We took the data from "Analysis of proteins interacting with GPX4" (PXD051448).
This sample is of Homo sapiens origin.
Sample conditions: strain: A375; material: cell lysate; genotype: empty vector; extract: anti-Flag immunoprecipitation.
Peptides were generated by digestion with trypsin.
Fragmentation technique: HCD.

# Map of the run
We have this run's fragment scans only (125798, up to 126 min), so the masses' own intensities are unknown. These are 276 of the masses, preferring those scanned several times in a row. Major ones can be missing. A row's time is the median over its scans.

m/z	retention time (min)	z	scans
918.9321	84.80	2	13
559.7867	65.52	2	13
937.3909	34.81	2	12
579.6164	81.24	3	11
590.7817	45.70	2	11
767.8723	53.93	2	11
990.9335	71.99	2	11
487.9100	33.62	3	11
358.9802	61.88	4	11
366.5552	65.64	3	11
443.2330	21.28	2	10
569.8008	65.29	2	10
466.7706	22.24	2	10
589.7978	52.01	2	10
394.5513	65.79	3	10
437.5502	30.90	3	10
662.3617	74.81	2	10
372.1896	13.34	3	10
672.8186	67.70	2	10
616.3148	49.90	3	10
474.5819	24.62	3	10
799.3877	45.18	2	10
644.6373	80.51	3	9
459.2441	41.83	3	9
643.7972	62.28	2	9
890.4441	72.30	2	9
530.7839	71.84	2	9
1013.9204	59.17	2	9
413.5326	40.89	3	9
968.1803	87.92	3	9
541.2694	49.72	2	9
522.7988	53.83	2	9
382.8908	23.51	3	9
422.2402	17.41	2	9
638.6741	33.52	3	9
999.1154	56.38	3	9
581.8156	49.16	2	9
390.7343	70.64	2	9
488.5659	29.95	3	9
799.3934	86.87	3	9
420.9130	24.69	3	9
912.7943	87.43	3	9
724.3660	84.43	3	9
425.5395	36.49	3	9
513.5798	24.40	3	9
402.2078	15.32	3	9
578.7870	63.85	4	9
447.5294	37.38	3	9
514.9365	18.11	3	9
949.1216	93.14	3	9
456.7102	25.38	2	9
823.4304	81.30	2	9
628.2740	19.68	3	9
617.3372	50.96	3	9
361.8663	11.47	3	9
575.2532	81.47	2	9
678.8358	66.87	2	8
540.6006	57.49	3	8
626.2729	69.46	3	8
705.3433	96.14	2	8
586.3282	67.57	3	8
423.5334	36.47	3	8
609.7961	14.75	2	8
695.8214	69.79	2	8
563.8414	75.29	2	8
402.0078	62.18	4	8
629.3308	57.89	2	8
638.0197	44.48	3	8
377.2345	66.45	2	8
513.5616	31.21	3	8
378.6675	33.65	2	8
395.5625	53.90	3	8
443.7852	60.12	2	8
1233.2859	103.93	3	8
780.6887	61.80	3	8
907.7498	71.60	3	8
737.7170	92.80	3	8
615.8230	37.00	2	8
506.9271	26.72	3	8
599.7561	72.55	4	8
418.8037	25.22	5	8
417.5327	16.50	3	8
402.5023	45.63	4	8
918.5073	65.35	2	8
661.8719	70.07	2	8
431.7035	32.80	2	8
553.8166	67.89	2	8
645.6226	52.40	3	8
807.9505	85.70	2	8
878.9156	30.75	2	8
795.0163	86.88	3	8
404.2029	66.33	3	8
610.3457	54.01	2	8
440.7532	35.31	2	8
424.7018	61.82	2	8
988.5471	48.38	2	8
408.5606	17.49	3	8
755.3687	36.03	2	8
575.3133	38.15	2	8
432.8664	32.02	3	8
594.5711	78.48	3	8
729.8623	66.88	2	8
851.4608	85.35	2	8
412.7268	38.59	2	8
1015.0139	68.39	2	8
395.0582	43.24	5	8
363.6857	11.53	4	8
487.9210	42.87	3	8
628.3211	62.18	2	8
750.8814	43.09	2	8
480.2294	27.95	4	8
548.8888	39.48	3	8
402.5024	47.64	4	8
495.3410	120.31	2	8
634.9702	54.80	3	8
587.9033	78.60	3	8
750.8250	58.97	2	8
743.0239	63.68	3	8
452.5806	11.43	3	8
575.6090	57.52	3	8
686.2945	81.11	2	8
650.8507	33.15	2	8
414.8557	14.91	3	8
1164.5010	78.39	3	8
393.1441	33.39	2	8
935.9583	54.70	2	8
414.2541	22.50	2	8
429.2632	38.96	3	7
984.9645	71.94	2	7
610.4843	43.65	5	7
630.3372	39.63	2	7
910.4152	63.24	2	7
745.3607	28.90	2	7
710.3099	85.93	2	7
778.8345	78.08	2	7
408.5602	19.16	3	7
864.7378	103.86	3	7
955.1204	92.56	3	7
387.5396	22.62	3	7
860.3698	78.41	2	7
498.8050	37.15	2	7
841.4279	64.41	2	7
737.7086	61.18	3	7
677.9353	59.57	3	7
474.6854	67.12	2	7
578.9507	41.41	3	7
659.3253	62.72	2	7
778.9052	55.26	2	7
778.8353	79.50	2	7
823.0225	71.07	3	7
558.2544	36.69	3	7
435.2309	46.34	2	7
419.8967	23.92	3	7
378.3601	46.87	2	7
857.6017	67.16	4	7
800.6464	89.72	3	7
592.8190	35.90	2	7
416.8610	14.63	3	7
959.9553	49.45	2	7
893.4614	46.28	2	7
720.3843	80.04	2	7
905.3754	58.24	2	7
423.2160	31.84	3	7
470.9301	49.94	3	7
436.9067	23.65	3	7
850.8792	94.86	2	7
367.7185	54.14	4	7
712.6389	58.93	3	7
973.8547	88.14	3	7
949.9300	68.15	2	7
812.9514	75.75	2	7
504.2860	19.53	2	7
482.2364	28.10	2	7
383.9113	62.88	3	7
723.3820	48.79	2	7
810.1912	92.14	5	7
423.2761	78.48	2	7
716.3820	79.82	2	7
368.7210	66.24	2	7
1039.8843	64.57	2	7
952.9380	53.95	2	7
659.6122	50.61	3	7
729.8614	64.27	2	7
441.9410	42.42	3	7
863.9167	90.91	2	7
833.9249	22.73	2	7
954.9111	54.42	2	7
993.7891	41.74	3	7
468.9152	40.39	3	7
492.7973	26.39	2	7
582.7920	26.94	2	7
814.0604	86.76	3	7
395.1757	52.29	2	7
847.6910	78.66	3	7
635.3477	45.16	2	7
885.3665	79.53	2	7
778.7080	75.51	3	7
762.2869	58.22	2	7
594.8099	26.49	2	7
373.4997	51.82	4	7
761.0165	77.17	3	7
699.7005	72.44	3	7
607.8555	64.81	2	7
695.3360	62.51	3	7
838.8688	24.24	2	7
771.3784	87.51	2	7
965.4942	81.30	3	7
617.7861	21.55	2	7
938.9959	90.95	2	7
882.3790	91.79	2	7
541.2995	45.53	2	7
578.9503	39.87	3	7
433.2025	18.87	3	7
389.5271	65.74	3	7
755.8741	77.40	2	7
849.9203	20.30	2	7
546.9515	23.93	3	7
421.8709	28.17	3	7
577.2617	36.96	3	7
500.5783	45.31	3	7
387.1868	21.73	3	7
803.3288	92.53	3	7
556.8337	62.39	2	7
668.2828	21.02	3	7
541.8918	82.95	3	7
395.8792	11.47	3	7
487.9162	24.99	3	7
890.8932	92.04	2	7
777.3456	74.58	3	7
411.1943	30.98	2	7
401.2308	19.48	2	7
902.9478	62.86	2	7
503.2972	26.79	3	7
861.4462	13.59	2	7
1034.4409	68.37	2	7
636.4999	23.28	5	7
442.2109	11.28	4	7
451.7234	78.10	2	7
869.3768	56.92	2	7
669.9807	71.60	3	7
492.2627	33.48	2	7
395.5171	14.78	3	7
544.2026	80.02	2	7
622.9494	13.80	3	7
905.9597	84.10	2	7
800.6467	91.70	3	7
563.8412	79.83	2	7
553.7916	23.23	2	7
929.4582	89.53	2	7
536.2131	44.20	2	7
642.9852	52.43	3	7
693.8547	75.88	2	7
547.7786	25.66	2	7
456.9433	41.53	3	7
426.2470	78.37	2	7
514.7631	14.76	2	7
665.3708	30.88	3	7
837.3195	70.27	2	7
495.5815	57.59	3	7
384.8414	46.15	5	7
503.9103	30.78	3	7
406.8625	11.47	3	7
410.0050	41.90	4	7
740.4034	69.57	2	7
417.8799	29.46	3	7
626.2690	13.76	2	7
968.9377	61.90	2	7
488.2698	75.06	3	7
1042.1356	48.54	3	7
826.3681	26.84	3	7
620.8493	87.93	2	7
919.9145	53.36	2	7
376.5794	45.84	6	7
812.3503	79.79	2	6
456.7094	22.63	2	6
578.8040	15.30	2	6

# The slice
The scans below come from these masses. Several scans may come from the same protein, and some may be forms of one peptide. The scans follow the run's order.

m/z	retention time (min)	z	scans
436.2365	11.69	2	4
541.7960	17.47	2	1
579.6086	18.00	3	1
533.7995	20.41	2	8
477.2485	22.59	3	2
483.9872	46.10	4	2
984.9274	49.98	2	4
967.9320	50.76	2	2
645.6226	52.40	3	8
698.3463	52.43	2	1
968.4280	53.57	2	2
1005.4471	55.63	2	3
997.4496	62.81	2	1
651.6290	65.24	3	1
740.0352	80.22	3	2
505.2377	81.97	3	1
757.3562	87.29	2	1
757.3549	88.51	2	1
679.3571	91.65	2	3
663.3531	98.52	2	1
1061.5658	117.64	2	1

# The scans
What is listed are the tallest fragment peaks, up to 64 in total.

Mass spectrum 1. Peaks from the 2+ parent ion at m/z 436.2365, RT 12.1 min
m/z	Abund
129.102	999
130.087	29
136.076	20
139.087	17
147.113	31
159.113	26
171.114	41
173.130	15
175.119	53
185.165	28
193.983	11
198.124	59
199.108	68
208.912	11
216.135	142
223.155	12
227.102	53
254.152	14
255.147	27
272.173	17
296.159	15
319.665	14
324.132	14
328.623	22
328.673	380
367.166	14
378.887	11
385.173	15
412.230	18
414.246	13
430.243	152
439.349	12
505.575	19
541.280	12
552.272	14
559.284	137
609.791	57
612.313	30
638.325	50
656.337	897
Marked peaks: {"y1+": 175.12, "b2-H2O+": 198.12, "b2-NH3+": 199.11, "b2+": 216.14, "internal-PE": 227.10, "y2-NH3+": 255.15, "y2+": 272.17, "b3-NH3+": 296.16, "y6-H2O++": 319.67, "y6++": 328.67, "internal-PEGT": 385.17, "y4-H2O+": 412.23, "y4+": 430.24, "y5-H2O+": 541.28, "y5+": 559.28, "y6-H2O+": 638.33, "y6+": 656.34}
ID: SKPEGTPR
Confidence in the match: high

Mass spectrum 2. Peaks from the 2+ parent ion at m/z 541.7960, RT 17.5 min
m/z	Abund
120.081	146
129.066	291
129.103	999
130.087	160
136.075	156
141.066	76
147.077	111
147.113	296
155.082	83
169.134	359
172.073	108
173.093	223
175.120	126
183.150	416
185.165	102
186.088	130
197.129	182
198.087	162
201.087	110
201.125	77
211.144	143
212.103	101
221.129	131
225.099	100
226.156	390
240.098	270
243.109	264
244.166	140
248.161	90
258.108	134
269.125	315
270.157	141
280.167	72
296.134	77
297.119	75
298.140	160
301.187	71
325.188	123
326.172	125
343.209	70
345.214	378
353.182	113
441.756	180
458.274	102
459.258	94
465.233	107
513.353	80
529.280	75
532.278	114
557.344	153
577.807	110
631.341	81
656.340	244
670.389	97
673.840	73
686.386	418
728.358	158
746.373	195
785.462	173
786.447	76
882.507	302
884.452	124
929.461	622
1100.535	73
Marked peaks: {"a2+": 173.09, "y1+": 175.12, "b2+": 201.09, "y2-H2O+": 270.16, "b3+": 298.14, "y8++": 441.76, "y4+": 458.27, "y5+": 557.34, "y6+": 686.39, "y7+": 785.46, "y8+": 882.51}
ID: AEPVEVVAP[Oxidation]R
Confidence in the match: low

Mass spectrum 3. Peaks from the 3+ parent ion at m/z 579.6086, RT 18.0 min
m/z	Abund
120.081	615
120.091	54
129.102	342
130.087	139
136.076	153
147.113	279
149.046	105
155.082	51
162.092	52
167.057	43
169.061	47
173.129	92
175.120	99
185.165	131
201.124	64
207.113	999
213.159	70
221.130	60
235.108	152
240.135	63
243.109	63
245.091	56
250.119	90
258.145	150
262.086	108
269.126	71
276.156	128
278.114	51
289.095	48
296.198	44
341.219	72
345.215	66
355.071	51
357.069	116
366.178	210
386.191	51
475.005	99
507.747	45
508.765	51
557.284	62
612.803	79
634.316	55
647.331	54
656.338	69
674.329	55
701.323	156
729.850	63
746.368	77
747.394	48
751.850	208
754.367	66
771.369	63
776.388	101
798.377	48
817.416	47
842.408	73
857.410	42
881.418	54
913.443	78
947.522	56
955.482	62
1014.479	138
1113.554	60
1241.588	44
Marked peaks: {"imm(F)": 120.08, "y1-H2O+": 129.10, "y1-NH3+": 130.09, "y1+": 147.11, "internal-VT-CO": 173.13, "internal-VT": 201.12, "a2+": 207.11, "b2+": 235.11, "y2-H2O+": 258.15, "internal-TC[Carbamidomethyl]": 262.09, "y2+": 276.16, "internal-C[Carbamidomethyl]Q": 289.10, "y9++": 507.75, "y10++": 557.28, "y11-NH3++": 612.80, "y6+": 647.33, "y12++": 701.32, "y13++": 751.85, "y7+": 776.39, "y8+": 913.44, "y9+": 1014.48, "y10+": 1113.55, "y11+": 1241.59}
ID: SFTC[Carbamidomethyl]QVTHEGNTVEK
Confidence in the match: fairly high

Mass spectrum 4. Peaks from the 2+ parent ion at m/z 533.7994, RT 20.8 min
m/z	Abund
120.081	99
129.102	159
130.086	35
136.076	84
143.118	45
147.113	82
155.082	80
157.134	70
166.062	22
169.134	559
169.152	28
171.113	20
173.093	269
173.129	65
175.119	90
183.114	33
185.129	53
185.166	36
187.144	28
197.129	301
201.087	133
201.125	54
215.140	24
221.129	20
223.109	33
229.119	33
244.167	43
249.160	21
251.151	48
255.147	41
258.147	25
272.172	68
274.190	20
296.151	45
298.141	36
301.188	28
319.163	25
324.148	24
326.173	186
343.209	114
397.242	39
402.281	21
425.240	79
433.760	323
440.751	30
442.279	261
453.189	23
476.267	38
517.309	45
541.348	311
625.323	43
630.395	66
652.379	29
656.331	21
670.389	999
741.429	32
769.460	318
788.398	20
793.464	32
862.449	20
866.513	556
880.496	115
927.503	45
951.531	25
Marked peaks: {"internal-VA-CO": 143.12, "internal-PV-CO": 169.13, "internal-VA": 171.11, "a2+": 173.09, "y1+": 175.12, "internal-PV": 197.13, "b2+": 201.09, "internal-VE-CO": 201.13, "internal-VE": 229.12, "y2-NH3+": 255.15, "y2+": 272.17, "b3+": 298.14, "internal-EPV": 326.17, "y3+": 343.21, "internal-PVEV": 425.24, "y8++": 433.76, "y4+": 442.28, "y5+": 541.35, "b6+": 625.32, "y6-H2O+": 652.38, "y6+": 670.39, "y7+": 769.46, "y8+": 866.51}
ID: AEPVEVVAPR
Confidence in the match: high
Likely co-fragmented peptide: LASYLDKVR [z=2] - b2+ 185.13, y2+ 274.19, y3+ 402.28, y4+ 517.31, y5+ 630.40, y6+ 793.46, y7+ 880.50, y8+ 951.53

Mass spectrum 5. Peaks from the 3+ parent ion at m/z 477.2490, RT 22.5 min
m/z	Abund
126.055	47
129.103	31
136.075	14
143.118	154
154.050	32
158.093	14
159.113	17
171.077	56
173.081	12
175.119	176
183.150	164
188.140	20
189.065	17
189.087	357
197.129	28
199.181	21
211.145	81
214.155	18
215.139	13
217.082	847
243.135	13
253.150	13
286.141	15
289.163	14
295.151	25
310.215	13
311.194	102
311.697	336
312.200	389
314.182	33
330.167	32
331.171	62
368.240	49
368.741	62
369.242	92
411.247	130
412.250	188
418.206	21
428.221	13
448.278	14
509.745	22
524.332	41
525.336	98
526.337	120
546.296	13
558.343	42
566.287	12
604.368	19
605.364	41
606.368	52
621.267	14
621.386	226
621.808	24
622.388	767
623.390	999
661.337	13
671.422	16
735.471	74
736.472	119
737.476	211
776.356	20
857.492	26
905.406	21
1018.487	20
Marked peaks: {"a1+": 143.12, "y1-NH3+": 158.09, "y1+": 175.12, "y2+": 289.16, "y5++": 331.17, "b3+": 412.25, "y3+": 418.21, "y8++": 509.75, "b4+": 525.34, "y4+": 546.30, "y9++": 566.29, "y10-NH3++": 621.81, "y5+": 661.34, "y6+": 776.36, "y7+": 905.41, "y8+": 1018.49}
ID: [Carbamidomethyl]-LQLLEDDKENR
Confidence in the match: low

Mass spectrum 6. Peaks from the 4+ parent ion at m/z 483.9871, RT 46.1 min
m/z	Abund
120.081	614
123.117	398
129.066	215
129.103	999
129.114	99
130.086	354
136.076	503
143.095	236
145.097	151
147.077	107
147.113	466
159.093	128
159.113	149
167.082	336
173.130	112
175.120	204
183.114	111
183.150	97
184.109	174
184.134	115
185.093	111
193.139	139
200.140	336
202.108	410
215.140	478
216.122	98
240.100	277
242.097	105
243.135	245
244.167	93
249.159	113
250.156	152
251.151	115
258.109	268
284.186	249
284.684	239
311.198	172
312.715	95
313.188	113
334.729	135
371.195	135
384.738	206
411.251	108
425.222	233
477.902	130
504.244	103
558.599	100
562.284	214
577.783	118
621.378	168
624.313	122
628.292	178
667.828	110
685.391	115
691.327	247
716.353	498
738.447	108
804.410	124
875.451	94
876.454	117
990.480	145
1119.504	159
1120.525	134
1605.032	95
Marked peaks: {"imm(F)": 120.08, "y1-H2O+": 129.10, "y1-NH3+": 130.09, "y1+": 147.11, "a2+": 215.14, "b2+": 243.14, "internal-PSK": 313.19, "b3+": 371.20, "y3+": 425.22, "y12+++": 477.90, "y4+": 562.28, "y10++": 624.31, "y11++": 667.83, "y5+": 691.33, "y12++": 716.35, "y6+": 804.41, "y7+": 875.45, "y8+": 990.48, "y9+": 1119.50}
ID: LEQMPSKEDAIEHFMK
Confidence in the match: high

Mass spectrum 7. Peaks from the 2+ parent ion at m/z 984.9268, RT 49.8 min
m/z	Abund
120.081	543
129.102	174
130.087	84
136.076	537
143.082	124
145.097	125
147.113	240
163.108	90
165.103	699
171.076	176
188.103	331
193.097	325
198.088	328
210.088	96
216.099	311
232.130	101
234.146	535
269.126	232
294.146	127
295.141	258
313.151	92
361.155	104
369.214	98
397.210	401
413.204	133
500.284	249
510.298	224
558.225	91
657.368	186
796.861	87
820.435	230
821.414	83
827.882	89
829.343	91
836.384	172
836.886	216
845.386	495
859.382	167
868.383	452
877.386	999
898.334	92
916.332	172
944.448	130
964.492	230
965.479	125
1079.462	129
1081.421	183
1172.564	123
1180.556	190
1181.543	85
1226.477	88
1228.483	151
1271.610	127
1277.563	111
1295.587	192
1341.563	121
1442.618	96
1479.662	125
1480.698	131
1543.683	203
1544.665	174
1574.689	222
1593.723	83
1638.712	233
Marked peaks: {"imm(F)": 120.08, "y1-H2O+": 129.10, "y1-NH3+": 130.09, "imm(Y)": 136.08, "y1+": 147.11, "a2+": 188.10, "b2-H2O+": 198.09, "b2+": 216.10, "y2+": 234.15, "b3-H2O+": 295.14, "b3+": 313.15, "y3+": 397.21, "internal-TPP[Oxidation]T": 413.20, "y4+": 510.30, "y5+": 657.37, "y6+": 820.44, "y15-CH4SO++": 845.39, "y15-H2O++": 868.38, "y15++": 877.39, "y8+": 964.49, "y10+": 1180.56, "y11-H2O+": 1277.56, "y11+": 1295.59, "y12+": 1442.62, "y13-CH4SO+": 1479.66, "y13+": 1543.68, "y14-H2O+": 1638.71}
ID: NTPP[Oxidation]TM[Oxidation]DTDGSYFLYSK
Confidence in the match: fairly high

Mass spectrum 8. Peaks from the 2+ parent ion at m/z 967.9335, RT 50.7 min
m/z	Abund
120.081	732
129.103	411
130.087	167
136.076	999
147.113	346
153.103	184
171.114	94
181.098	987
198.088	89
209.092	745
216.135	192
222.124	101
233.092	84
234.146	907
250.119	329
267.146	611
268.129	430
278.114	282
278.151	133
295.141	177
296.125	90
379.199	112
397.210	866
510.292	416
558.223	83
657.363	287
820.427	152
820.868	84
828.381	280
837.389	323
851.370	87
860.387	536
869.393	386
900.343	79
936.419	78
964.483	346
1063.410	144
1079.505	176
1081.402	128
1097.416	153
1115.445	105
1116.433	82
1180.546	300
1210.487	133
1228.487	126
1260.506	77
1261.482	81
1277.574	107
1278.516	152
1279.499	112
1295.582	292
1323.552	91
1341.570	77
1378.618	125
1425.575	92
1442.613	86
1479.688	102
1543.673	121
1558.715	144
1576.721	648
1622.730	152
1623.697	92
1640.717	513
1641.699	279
Relative to scan 7, the neutral mass is about 33.99 Da lighter. The peaks in common include scan 7's y4+, y5+, y6+, y8+, y10+, y11+, y12+ and y13+.
Marked peaks: {"imm(F)": 120.08, "y1-H2O+": 129.10, "y1-NH3+": 130.09, "imm(Y)": 136.08, "y1+": 147.11, "internal-T[Dehydrated]P-CO": 153.10, "internal-T[Dehydrated]P": 181.10, "b2+": 198.09, "y2-H2O+": 216.14, "y2+": 234.15, "a3+": 267.15, "b3-NH3+": 278.11, "internal-T[Dehydrated]PP": 278.15, "b3+": 295.14, "y3-H2O+": 379.20, "y3+": 397.21, "y4+": 510.29, "internal-PPTM[Oxidation]D": 558.22, "y5+": 657.36, "y6+": 820.43, "y14++": 820.87, "y15-CH4SO++": 837.39, "y15-H2O++": 860.39, "y15++": 869.39, "y8+": 964.48, "y9+": 1079.51, "b11-H2O+": 1097.42, "b11+": 1115.45, "y10+": 1180.55, "b12-H2O+": 1260.51, "b12-NH3+": 1261.48, "y11-H2O+": 1277.57, "b12+": 1278.52, "y11+": 1295.58, "y12-CH4SO+": 1378.62, "b13+": 1425.58, "y12+": 1442.61, "y13+": 1543.67, "y14-CH4SO+": 1576.72, "y14-H2O+": 1622.73, "y14-NH3+": 1623.70, "y14+": 1640.72}
ID: NT[Dehydrated]PPTM[Oxidation]DTDGSYFLYSK
Confidence in the match: fairly high

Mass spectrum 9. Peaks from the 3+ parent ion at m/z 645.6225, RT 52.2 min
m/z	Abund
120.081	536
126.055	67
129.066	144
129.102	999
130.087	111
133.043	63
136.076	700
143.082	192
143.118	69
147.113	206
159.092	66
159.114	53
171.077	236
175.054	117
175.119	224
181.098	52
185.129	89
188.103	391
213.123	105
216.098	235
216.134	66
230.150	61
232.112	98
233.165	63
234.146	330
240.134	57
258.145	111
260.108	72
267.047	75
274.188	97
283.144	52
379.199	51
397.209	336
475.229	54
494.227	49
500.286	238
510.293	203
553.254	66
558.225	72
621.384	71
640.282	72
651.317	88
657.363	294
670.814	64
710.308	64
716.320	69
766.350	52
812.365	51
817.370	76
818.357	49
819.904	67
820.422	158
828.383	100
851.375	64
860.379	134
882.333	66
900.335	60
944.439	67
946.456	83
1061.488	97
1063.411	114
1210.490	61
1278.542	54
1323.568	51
The same neutral mass as scan 8, at another charge. A modification may sit on another residue here, which would move the fragments between the two sites. Recurring here: that scan's y1+, y2+, y3+, y4+, y5+ and y6+.
Marked peaks: {"imm(F)": 120.08, "y1-H2O+": 129.10, "y1-NH3+": 130.09, "imm(Y)": 136.08, "y1+": 147.11, "a2+": 188.10, "b2+": 216.10, "y2-H2O+": 216.13, "y2+": 234.15, "y3-H2O+": 379.20, "y3+": 397.21, "b5-NH3+": 494.23, "y4+": 510.29, "internal-PPTM[Oxidation]D": 558.23, "b6-H2O+": 640.28, "y5+": 657.36, "y6+": 820.42, "y15-CH4SO++": 828.38, "y15-H2O++": 851.38, "y15++": 860.38, "y8+": 946.46, "y9+": 1061.49}
ID: NTPPTM[Oxidation]DTDGS[Dehydrated]YFLYSK
Confidence in the match: low
Not ruled out: NTPPTM[Oxidation]DTD[Dehydrated]GSYFLYSK, very low; NTPPT[Dehydrated]M[Oxidation]DTDGSYFLYSK, very low
Localization is not certain.

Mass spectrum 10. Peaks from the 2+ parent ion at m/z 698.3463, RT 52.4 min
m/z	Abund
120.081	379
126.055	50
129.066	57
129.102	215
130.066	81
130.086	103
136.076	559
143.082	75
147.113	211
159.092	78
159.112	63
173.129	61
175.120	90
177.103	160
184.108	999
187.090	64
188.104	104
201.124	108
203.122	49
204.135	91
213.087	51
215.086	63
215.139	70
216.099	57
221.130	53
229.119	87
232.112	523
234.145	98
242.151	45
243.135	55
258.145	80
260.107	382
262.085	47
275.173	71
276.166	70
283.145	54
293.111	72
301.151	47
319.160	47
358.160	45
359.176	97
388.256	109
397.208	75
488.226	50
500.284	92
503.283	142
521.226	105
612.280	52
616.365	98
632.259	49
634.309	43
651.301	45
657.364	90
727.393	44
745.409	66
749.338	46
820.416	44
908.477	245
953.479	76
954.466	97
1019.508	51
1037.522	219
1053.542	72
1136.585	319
Marked peaks: {"b1+": 129.07, "y1-H2O+": 129.10, "y1-NH3+": 130.09, "imm(Y)": 136.08, "y1+": 147.11, "internal-VE-CO": 201.12, "internal-EI-CO": 215.14, "internal-VE": 229.12, "a2+": 232.11, "internal-LQ": 242.15, "internal-EI": 243.14, "y2-NH3+": 258.15, "b2+": 260.11, "y2+": 275.17, "internal-EID": 358.16, "b3+": 359.18, "y3+": 388.26, "y4+": 503.28, "internal-VEYE": 521.23, "y5+": 616.37, "y10++": 634.31, "y6-H2O+": 727.39, "y6+": 745.41, "y7+": 908.48, "y8-H2O+": 1019.51, "y8+": 1037.52, "y9+": 1136.59}
ID: [Carbamidomethyl]-AMVEYEIDLQK
Confidence in the match: fairly high

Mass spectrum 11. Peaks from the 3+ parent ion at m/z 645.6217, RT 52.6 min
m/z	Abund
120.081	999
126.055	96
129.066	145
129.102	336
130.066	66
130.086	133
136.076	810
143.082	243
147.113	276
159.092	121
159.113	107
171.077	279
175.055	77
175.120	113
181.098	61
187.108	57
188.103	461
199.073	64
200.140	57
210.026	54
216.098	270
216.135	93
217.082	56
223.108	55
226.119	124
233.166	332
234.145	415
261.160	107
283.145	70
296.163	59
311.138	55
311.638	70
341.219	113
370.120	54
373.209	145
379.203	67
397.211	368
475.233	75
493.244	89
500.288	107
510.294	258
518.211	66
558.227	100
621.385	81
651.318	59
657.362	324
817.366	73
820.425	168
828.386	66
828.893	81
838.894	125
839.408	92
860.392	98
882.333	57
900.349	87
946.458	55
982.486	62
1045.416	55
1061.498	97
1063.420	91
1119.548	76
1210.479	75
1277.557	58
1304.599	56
Marked peaks: no assignments
ID: not identified

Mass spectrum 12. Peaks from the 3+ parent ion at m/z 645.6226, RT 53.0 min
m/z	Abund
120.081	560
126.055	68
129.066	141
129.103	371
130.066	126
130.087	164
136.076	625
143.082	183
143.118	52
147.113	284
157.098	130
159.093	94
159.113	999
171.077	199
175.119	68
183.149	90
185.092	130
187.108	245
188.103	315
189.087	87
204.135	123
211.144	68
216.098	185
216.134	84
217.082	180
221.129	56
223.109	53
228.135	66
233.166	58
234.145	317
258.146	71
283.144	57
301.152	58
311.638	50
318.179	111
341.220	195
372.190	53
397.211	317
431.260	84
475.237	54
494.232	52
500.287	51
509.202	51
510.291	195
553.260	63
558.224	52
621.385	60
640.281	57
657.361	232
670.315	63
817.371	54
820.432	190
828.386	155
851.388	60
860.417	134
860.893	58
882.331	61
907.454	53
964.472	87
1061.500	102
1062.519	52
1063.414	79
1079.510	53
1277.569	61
Marked peaks: {"imm(F)": 120.08, "y1-H2O+": 129.10, "y1-NH3+": 130.09, "imm(Y)": 136.08, "y1+": 147.11, "a2+": 188.10, "internal-TD-CO": 189.09, "b2+": 216.10, "y2-H2O+": 216.13, "internal-TD": 217.08, "y2+": 234.15, "y3+": 397.21, "b5-NH3+": 494.23, "y4+": 510.29, "b6-H2O+": 640.28, "y5+": 657.36, "y6+": 820.43, "y15-H2O++": 851.39, "y7+": 907.45, "y8+": 964.47, "y9-H2O+": 1061.50, "y9+": 1079.51, "y11+": 1277.57}
ID: NTPPTM[Oxidation]D[Dehydrated]TDGSYFLYSK
Confidence in the match: very low
Not ruled out: NTPPTM[Oxidation]DT[Dehydrated]DGSYFLYSK, very low; NTPPT[Dehydrated]M[Oxidation]DTDGSYFLYSK, very low; NTPPTM[Oxidation]DTD[Dehydrated]GSYFLYSK, very low
Localization is not certain.

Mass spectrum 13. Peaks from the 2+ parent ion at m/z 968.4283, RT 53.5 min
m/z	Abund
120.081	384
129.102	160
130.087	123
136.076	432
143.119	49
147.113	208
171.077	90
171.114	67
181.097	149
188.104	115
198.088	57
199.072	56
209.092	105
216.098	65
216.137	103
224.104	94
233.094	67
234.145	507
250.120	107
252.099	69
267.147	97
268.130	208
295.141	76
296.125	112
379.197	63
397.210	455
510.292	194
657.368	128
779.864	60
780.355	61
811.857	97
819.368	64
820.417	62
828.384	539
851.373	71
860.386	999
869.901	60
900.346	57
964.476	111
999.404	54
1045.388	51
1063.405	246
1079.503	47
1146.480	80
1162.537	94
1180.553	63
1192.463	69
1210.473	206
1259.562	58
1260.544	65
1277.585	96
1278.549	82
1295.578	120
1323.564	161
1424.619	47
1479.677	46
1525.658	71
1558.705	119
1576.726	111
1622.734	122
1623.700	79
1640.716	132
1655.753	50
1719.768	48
Marked peaks: no assignments
ID: no peptide assigned

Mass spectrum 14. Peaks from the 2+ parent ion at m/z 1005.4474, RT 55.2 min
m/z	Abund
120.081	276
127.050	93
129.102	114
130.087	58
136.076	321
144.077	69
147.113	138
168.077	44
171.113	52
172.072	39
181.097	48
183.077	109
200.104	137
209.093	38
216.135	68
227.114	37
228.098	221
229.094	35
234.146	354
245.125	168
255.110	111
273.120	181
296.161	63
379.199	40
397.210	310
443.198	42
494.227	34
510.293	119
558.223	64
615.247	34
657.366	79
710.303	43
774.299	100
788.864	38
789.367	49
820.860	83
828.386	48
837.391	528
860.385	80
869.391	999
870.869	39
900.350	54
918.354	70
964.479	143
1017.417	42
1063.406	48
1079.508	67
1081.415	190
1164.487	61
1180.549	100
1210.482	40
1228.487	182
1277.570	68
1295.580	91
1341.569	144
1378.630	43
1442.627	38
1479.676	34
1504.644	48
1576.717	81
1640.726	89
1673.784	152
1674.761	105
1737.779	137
Compared with scan 7, this peptide measures about 41.04 Da heavier. The peaks in common include that scan's y2+, y3+, y4+, y5+, y8+, y10+, y11+ and y12+.
Marked peaks: {"imm(F)": 120.08, "y1-H2O+": 129.10, "y1-NH3+": 130.09, "imm(Y)": 136.08, "a1+": 144.08, "y1+": 147.11, "b1+": 172.07, "y2-H2O+": 216.14, "y2+": 234.15, "a2+": 245.13, "b2-H2O+": 255.11, "b2+": 273.12, "internal-TPP": 296.16, "y3-H2O+": 379.20, "y3+": 397.21, "internal-PPTM[Oxidation]": 443.20, "y4+": 510.29, "internal-PPTM[Oxidation]D": 558.22, "y5+": 657.37, "y14-CH4SO++": 788.86, "y14-CH4SO++ iso1": 789.37, "y14++": 820.86, "y15-CH4SO++": 837.39, "y15-H2O++": 860.39, "y15++": 869.39, "y8+": 964.48, "y9+": 1079.51, "y10+": 1180.55, "y11-H2O+": 1277.57, "y11+": 1295.58, "y12+": 1442.63, "y13-CH4SO+": 1479.68, "y14-CH4SO+": 1576.72, "y14+": 1640.73, "y15-CH4SO+": 1673.78, "y15+": 1737.78}
ID: [Carbamidomethyl]-NTPPTM[Oxidation]DTDGSYFLYSK
Confidence in the match: fairly high

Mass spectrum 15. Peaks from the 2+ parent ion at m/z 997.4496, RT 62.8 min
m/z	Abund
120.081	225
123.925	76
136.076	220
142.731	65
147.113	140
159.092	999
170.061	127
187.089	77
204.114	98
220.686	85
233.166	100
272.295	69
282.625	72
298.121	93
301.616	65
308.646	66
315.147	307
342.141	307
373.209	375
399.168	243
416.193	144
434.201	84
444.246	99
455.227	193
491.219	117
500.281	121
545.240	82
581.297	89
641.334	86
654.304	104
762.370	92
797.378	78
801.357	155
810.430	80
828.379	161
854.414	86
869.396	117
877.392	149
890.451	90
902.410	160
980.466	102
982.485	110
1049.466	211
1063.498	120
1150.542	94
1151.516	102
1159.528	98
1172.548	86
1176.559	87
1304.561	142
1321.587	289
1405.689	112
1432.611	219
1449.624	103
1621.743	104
Marked peaks: {"imm(F)": 120.08, "imm(W)": 159.09, "internal-WQ": 315.15, "y3+": 342.14, "b3-H2O+": 399.17, "internal-TWQ": 416.19, "y4+": 455.23, "b4+": 545.24, "y6+": 641.33, "y7+": 801.36, "y8+": 902.41, "y9+": 1049.47, "y10+": 1150.54, "y12-NH3+": 1304.56, "y12+": 1321.59, "y13-NH3+": 1432.61, "y13+": 1449.62}
ID: ETWQQGNTFTC[Carbamidomethyl]SVLHEG
Confidence in the match: fairly high

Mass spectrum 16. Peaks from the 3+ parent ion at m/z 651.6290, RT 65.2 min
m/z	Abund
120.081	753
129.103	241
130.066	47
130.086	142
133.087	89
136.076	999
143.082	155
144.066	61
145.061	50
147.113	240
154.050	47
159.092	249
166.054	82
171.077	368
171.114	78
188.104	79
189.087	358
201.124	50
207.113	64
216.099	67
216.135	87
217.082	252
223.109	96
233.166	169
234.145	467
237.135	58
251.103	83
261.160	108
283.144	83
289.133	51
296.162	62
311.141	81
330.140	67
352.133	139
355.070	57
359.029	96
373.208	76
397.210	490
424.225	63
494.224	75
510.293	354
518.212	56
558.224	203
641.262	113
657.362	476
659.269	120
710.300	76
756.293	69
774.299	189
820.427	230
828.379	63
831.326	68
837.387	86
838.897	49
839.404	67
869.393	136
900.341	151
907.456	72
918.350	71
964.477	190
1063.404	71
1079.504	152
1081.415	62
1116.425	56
Relative to scan 7, the neutral mass is about 15.97 Da lighter. Shared peaks include scan 7's b2+, y1+, y2+, y3+, y4+, y5+, y6+ and y8+. Moved by the same mass, divided by the ion's charge: that scan's y15++ to 869.39.
Marked peaks: {"imm(F)": 120.08, "y1-H2O+": 129.10, "y1-NH3+": 130.09, "imm(Y)": 136.08, "internal-GS": 145.06, "y1+": 147.11, "a2+": 188.10, "internal-DT-CO": 189.09, "b2+": 216.10, "y2-H2O+": 216.14, "internal-DT": 217.08, "internal-SY-CO": 223.11, "internal-FL-CO": 233.17, "y2+": 234.15, "internal-SY": 251.10, "internal-FL": 261.16, "internal-YF-CO": 283.14, "internal-TPP": 296.16, "internal-YF": 311.14, "y3+": 397.21, "internal-YFL": 424.23, "b5-NH3+": 494.22, "y4+": 510.29, "internal-PPTM[Oxidation]D": 558.22, "b6-NH3+": 641.26, "y5+": 657.36, "internal-PPTM[Oxidation]DT": 659.27, "b7-NH3+": 756.29, "y6+": 820.43, "y15-CH4SO++": 837.39, "y15++": 869.39, "y7+": 907.46, "y8+": 964.48, "y9+": 1079.50, "b11-NH3+": 1116.43}
ID: NTPPTM[Oxidation]DTDGSYFLYSK
Confidence in the match: high

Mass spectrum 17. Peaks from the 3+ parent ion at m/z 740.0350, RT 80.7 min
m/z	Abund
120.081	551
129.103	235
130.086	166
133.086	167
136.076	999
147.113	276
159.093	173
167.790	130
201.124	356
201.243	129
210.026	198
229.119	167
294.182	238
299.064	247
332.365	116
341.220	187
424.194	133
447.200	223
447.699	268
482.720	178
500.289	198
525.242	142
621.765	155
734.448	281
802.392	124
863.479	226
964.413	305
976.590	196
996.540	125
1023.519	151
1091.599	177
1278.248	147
Marked peaks: {"imm(F)": 120.08, "y1-H2O+": 129.10, "y1-NH3+": 130.09, "imm(Y)": 136.08, "y1+": 147.11, "internal-DL-CO": 201.12, "internal-DL": 229.12, "y2+": 294.18, "b4+": 424.19, "b8++": 447.20, "b9++": 482.72, "b5+": 525.24, "b11++": 621.77, "y6+": 734.45, "y7+": 863.48, "b9+": 964.41, "y8+": 976.59, "y9+": 1091.60}
ID: NTHATTH[Oxidation]NAYDLEVIDIFK
Confidence in the match: medium

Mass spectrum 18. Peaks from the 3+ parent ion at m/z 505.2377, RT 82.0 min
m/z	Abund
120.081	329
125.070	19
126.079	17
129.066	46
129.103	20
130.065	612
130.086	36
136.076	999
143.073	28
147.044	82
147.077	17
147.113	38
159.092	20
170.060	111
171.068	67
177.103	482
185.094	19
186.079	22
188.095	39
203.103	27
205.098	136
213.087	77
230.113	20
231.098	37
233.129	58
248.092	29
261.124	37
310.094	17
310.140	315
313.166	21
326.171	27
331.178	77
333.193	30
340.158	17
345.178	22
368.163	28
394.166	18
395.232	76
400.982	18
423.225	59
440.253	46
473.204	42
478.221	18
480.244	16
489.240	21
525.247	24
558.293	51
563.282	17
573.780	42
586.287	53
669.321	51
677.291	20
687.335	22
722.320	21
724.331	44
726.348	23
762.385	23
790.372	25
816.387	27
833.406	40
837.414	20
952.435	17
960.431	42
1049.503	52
Marked peaks: {"imm(F)": 120.08, "y1-H2O+": 129.07, "imm(Y)": 136.08, "y1+": 147.08, "imm(W)": 159.09, "a2+": 177.10, "internal-PD-CO": 185.09, "b2+": 205.10, "internal-PD": 213.09, "internal-YP-CO": 233.13, "internal-YP": 261.12, "internal-PPD": 310.14, "internal-PDI": 326.17, "b3+": 368.16, "internal-PPDI": 423.23, "internal-YPPD": 473.20, "internal-PPDIY": 586.29, "b6+": 677.29, "y5+": 724.33, "a7+": 762.39, "b7+": 790.37, "y6+": 837.41, "y7+": 952.44, "y8+": 1049.50}
ID: GFYPPDIYVEWQ
Confidence in the match: medium

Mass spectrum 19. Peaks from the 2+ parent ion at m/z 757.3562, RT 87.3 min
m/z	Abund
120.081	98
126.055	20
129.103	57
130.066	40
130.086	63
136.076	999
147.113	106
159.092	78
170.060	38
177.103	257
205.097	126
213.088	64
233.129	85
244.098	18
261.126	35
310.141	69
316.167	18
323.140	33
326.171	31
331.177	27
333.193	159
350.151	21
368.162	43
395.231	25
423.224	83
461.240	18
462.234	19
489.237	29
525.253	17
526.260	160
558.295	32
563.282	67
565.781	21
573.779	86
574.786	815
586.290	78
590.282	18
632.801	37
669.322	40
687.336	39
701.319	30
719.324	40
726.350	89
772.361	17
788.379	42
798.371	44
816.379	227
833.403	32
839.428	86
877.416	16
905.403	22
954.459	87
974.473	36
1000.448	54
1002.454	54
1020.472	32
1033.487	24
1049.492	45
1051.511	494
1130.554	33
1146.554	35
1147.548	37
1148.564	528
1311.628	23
Marked peaks: no assignments
ID: unidentified

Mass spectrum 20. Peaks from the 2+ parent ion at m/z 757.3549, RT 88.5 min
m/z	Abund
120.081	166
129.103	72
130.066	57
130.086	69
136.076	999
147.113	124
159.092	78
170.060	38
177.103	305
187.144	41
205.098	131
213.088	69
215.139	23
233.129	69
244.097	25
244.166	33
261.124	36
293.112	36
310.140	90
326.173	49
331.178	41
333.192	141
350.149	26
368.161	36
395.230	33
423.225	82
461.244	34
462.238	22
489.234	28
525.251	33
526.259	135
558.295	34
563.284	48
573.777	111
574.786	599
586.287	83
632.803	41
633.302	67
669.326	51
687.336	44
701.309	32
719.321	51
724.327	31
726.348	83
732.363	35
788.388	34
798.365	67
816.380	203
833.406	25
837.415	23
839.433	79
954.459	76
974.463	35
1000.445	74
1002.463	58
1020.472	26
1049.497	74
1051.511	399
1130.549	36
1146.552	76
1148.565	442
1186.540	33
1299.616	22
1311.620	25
Marked peaks: {"imm(F)": 120.08, "imm(Y)": 136.08, "imm(W)": 159.09, "a2+": 177.10, "b2+": 205.10, "internal-PPD": 310.14, "internal-PDI": 326.17, "b3-H2O+": 350.15, "b3+": 368.16, "internal-PPDI": 423.23, "internal-PDIY": 489.23, "internal-PPDIY": 586.29, "y5+": 724.33, "y6+": 837.42, "y8+": 1049.50, "y9+": 1146.55}
ID: GFYPPDIYVEWQ
Confidence in the match: low

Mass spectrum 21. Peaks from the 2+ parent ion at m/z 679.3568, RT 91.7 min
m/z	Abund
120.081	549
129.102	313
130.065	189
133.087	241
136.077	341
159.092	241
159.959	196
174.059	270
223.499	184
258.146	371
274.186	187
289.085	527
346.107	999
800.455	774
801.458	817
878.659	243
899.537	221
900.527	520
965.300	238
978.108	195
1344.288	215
Marked peaks: {"y1-H2O+": 129.10, "b1+": 174.06, "internal-VGT": 258.15, "b2+": 289.09, "b3+": 346.11, "y8+": 800.46, "y9+": 899.54}
ID: [Delta:H(2)C(2)]-M[Oxidation]DGIVPDIAVGTK
Confidence in the match: low

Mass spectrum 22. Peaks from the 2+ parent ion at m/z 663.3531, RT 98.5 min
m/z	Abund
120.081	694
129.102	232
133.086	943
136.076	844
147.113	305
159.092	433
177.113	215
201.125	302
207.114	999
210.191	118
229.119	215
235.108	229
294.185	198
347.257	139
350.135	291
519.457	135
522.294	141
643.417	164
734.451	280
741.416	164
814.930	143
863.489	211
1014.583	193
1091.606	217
Marked peaks: {"imm(F)": 120.08, "y1-H2O+": 129.10, "imm(Y)": 136.08, "y1+": 147.11, "internal-DL-CO": 201.13, "a2+": 207.11, "internal-DL": 229.12, "b2+": 235.11, "y2+": 294.19, "b3+": 350.14, "y4+": 522.29, "y6+": 734.45, "y7+": 863.49, "y9+": 1091.61}
ID: AYDLEVIDIFK
Confidence in the match: high

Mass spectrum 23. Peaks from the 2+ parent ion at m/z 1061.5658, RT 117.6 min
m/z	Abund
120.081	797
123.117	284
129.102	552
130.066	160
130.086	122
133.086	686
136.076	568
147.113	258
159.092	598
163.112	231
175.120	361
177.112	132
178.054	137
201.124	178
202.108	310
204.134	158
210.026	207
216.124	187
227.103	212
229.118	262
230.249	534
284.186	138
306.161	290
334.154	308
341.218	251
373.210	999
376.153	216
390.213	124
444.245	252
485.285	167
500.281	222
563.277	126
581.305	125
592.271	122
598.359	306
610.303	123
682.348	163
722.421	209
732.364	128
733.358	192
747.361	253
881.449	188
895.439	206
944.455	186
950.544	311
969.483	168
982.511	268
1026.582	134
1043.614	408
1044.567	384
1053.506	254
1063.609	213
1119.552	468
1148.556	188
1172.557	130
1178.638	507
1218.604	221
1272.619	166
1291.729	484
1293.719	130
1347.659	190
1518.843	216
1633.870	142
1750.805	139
Marked peaks: {"imm(Y)": 136.08, "y1+": 175.12, "a2+": 201.12, "b2+": 229.12, "internal-NLL": 341.22, "b3+": 376.15, "y10-NH3++": 581.31, "y6+": 722.42, "y8+": 950.54, "y9+": 1063.61, "y10+": 1178.64, "y11+": 1291.73, "y13+": 1518.84, "y14+": 1633.87}
ID: VEM[Oxidation]LDNLLDIEVAYSLLR
Confidence in the match: high

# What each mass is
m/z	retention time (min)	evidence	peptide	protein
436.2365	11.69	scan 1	SKPEGTPR	-
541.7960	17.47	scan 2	AEPVEVVAP[Oxidation]R (uncertain)	PARP1, if the peptide is right
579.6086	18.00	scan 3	SFTC[Carbamidomethyl]QVTHEGNTVEK	-
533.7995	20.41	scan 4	AEPVEVVAPR	PARP1
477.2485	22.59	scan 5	[Carbamidomethyl]-LQLLEDDKENR (only a guess)	PARP1, if the peptide is right
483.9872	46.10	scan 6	LEQMPSKEDAIEHFMK	PARP1
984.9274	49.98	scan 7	NTPP[Oxidation]TM[Oxidation]DTDGSYFLYSK	-
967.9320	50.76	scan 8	NT[Dehydrated]PPTM[Oxidation]DTDGSYFLYSK	-
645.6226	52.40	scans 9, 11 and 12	NTPPTM[Oxidation]DTDGS[Dehydrated]YFLYSK (uncertain)	-
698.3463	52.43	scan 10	[Carbamidomethyl]-AMVEYEIDLQK	PARP1
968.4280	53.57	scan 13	unassigned	-
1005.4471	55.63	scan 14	[Carbamidomethyl]-NTPPTM[Oxidation]DTDGSYFLYSK	-
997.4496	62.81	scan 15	ETWQQGNTFTC[Carbamidomethyl]SVLHEG	-
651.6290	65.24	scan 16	NTPPTM[Oxidation]DTDGSYFLYSK	-
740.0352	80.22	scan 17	NTHATTH[Oxidation]NAYDLEVIDIFK (uncertain)	PARP1, if the peptide is right
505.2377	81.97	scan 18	GFYPPDIYVEWQ (uncertain)	-
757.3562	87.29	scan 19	unassigned	-
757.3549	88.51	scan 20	GFYPPDIYVEWQ (only a guess)	-
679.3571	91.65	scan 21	[Delta:H(2)C(2)]-M[Oxidation]DGIVPDIAVGTK (only a guess)	PTBP1, if the peptide is right
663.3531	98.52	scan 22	AYDLEVIDIFK	PARP1
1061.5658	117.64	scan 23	VEM[Oxidation]LDNLLDIEVAYSLLR	PARP1

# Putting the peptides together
- Scans 4, 6, 10, 22 and 23: 5 peptides of Poly [ADP-ribose] polymerase 1 (PARP1, P09874). These scans cover residues 487-496, 601-616, 685-695, 762-779 and 828-838 of its 1014 residues. Scans 2, 5 and 17 may belong here too.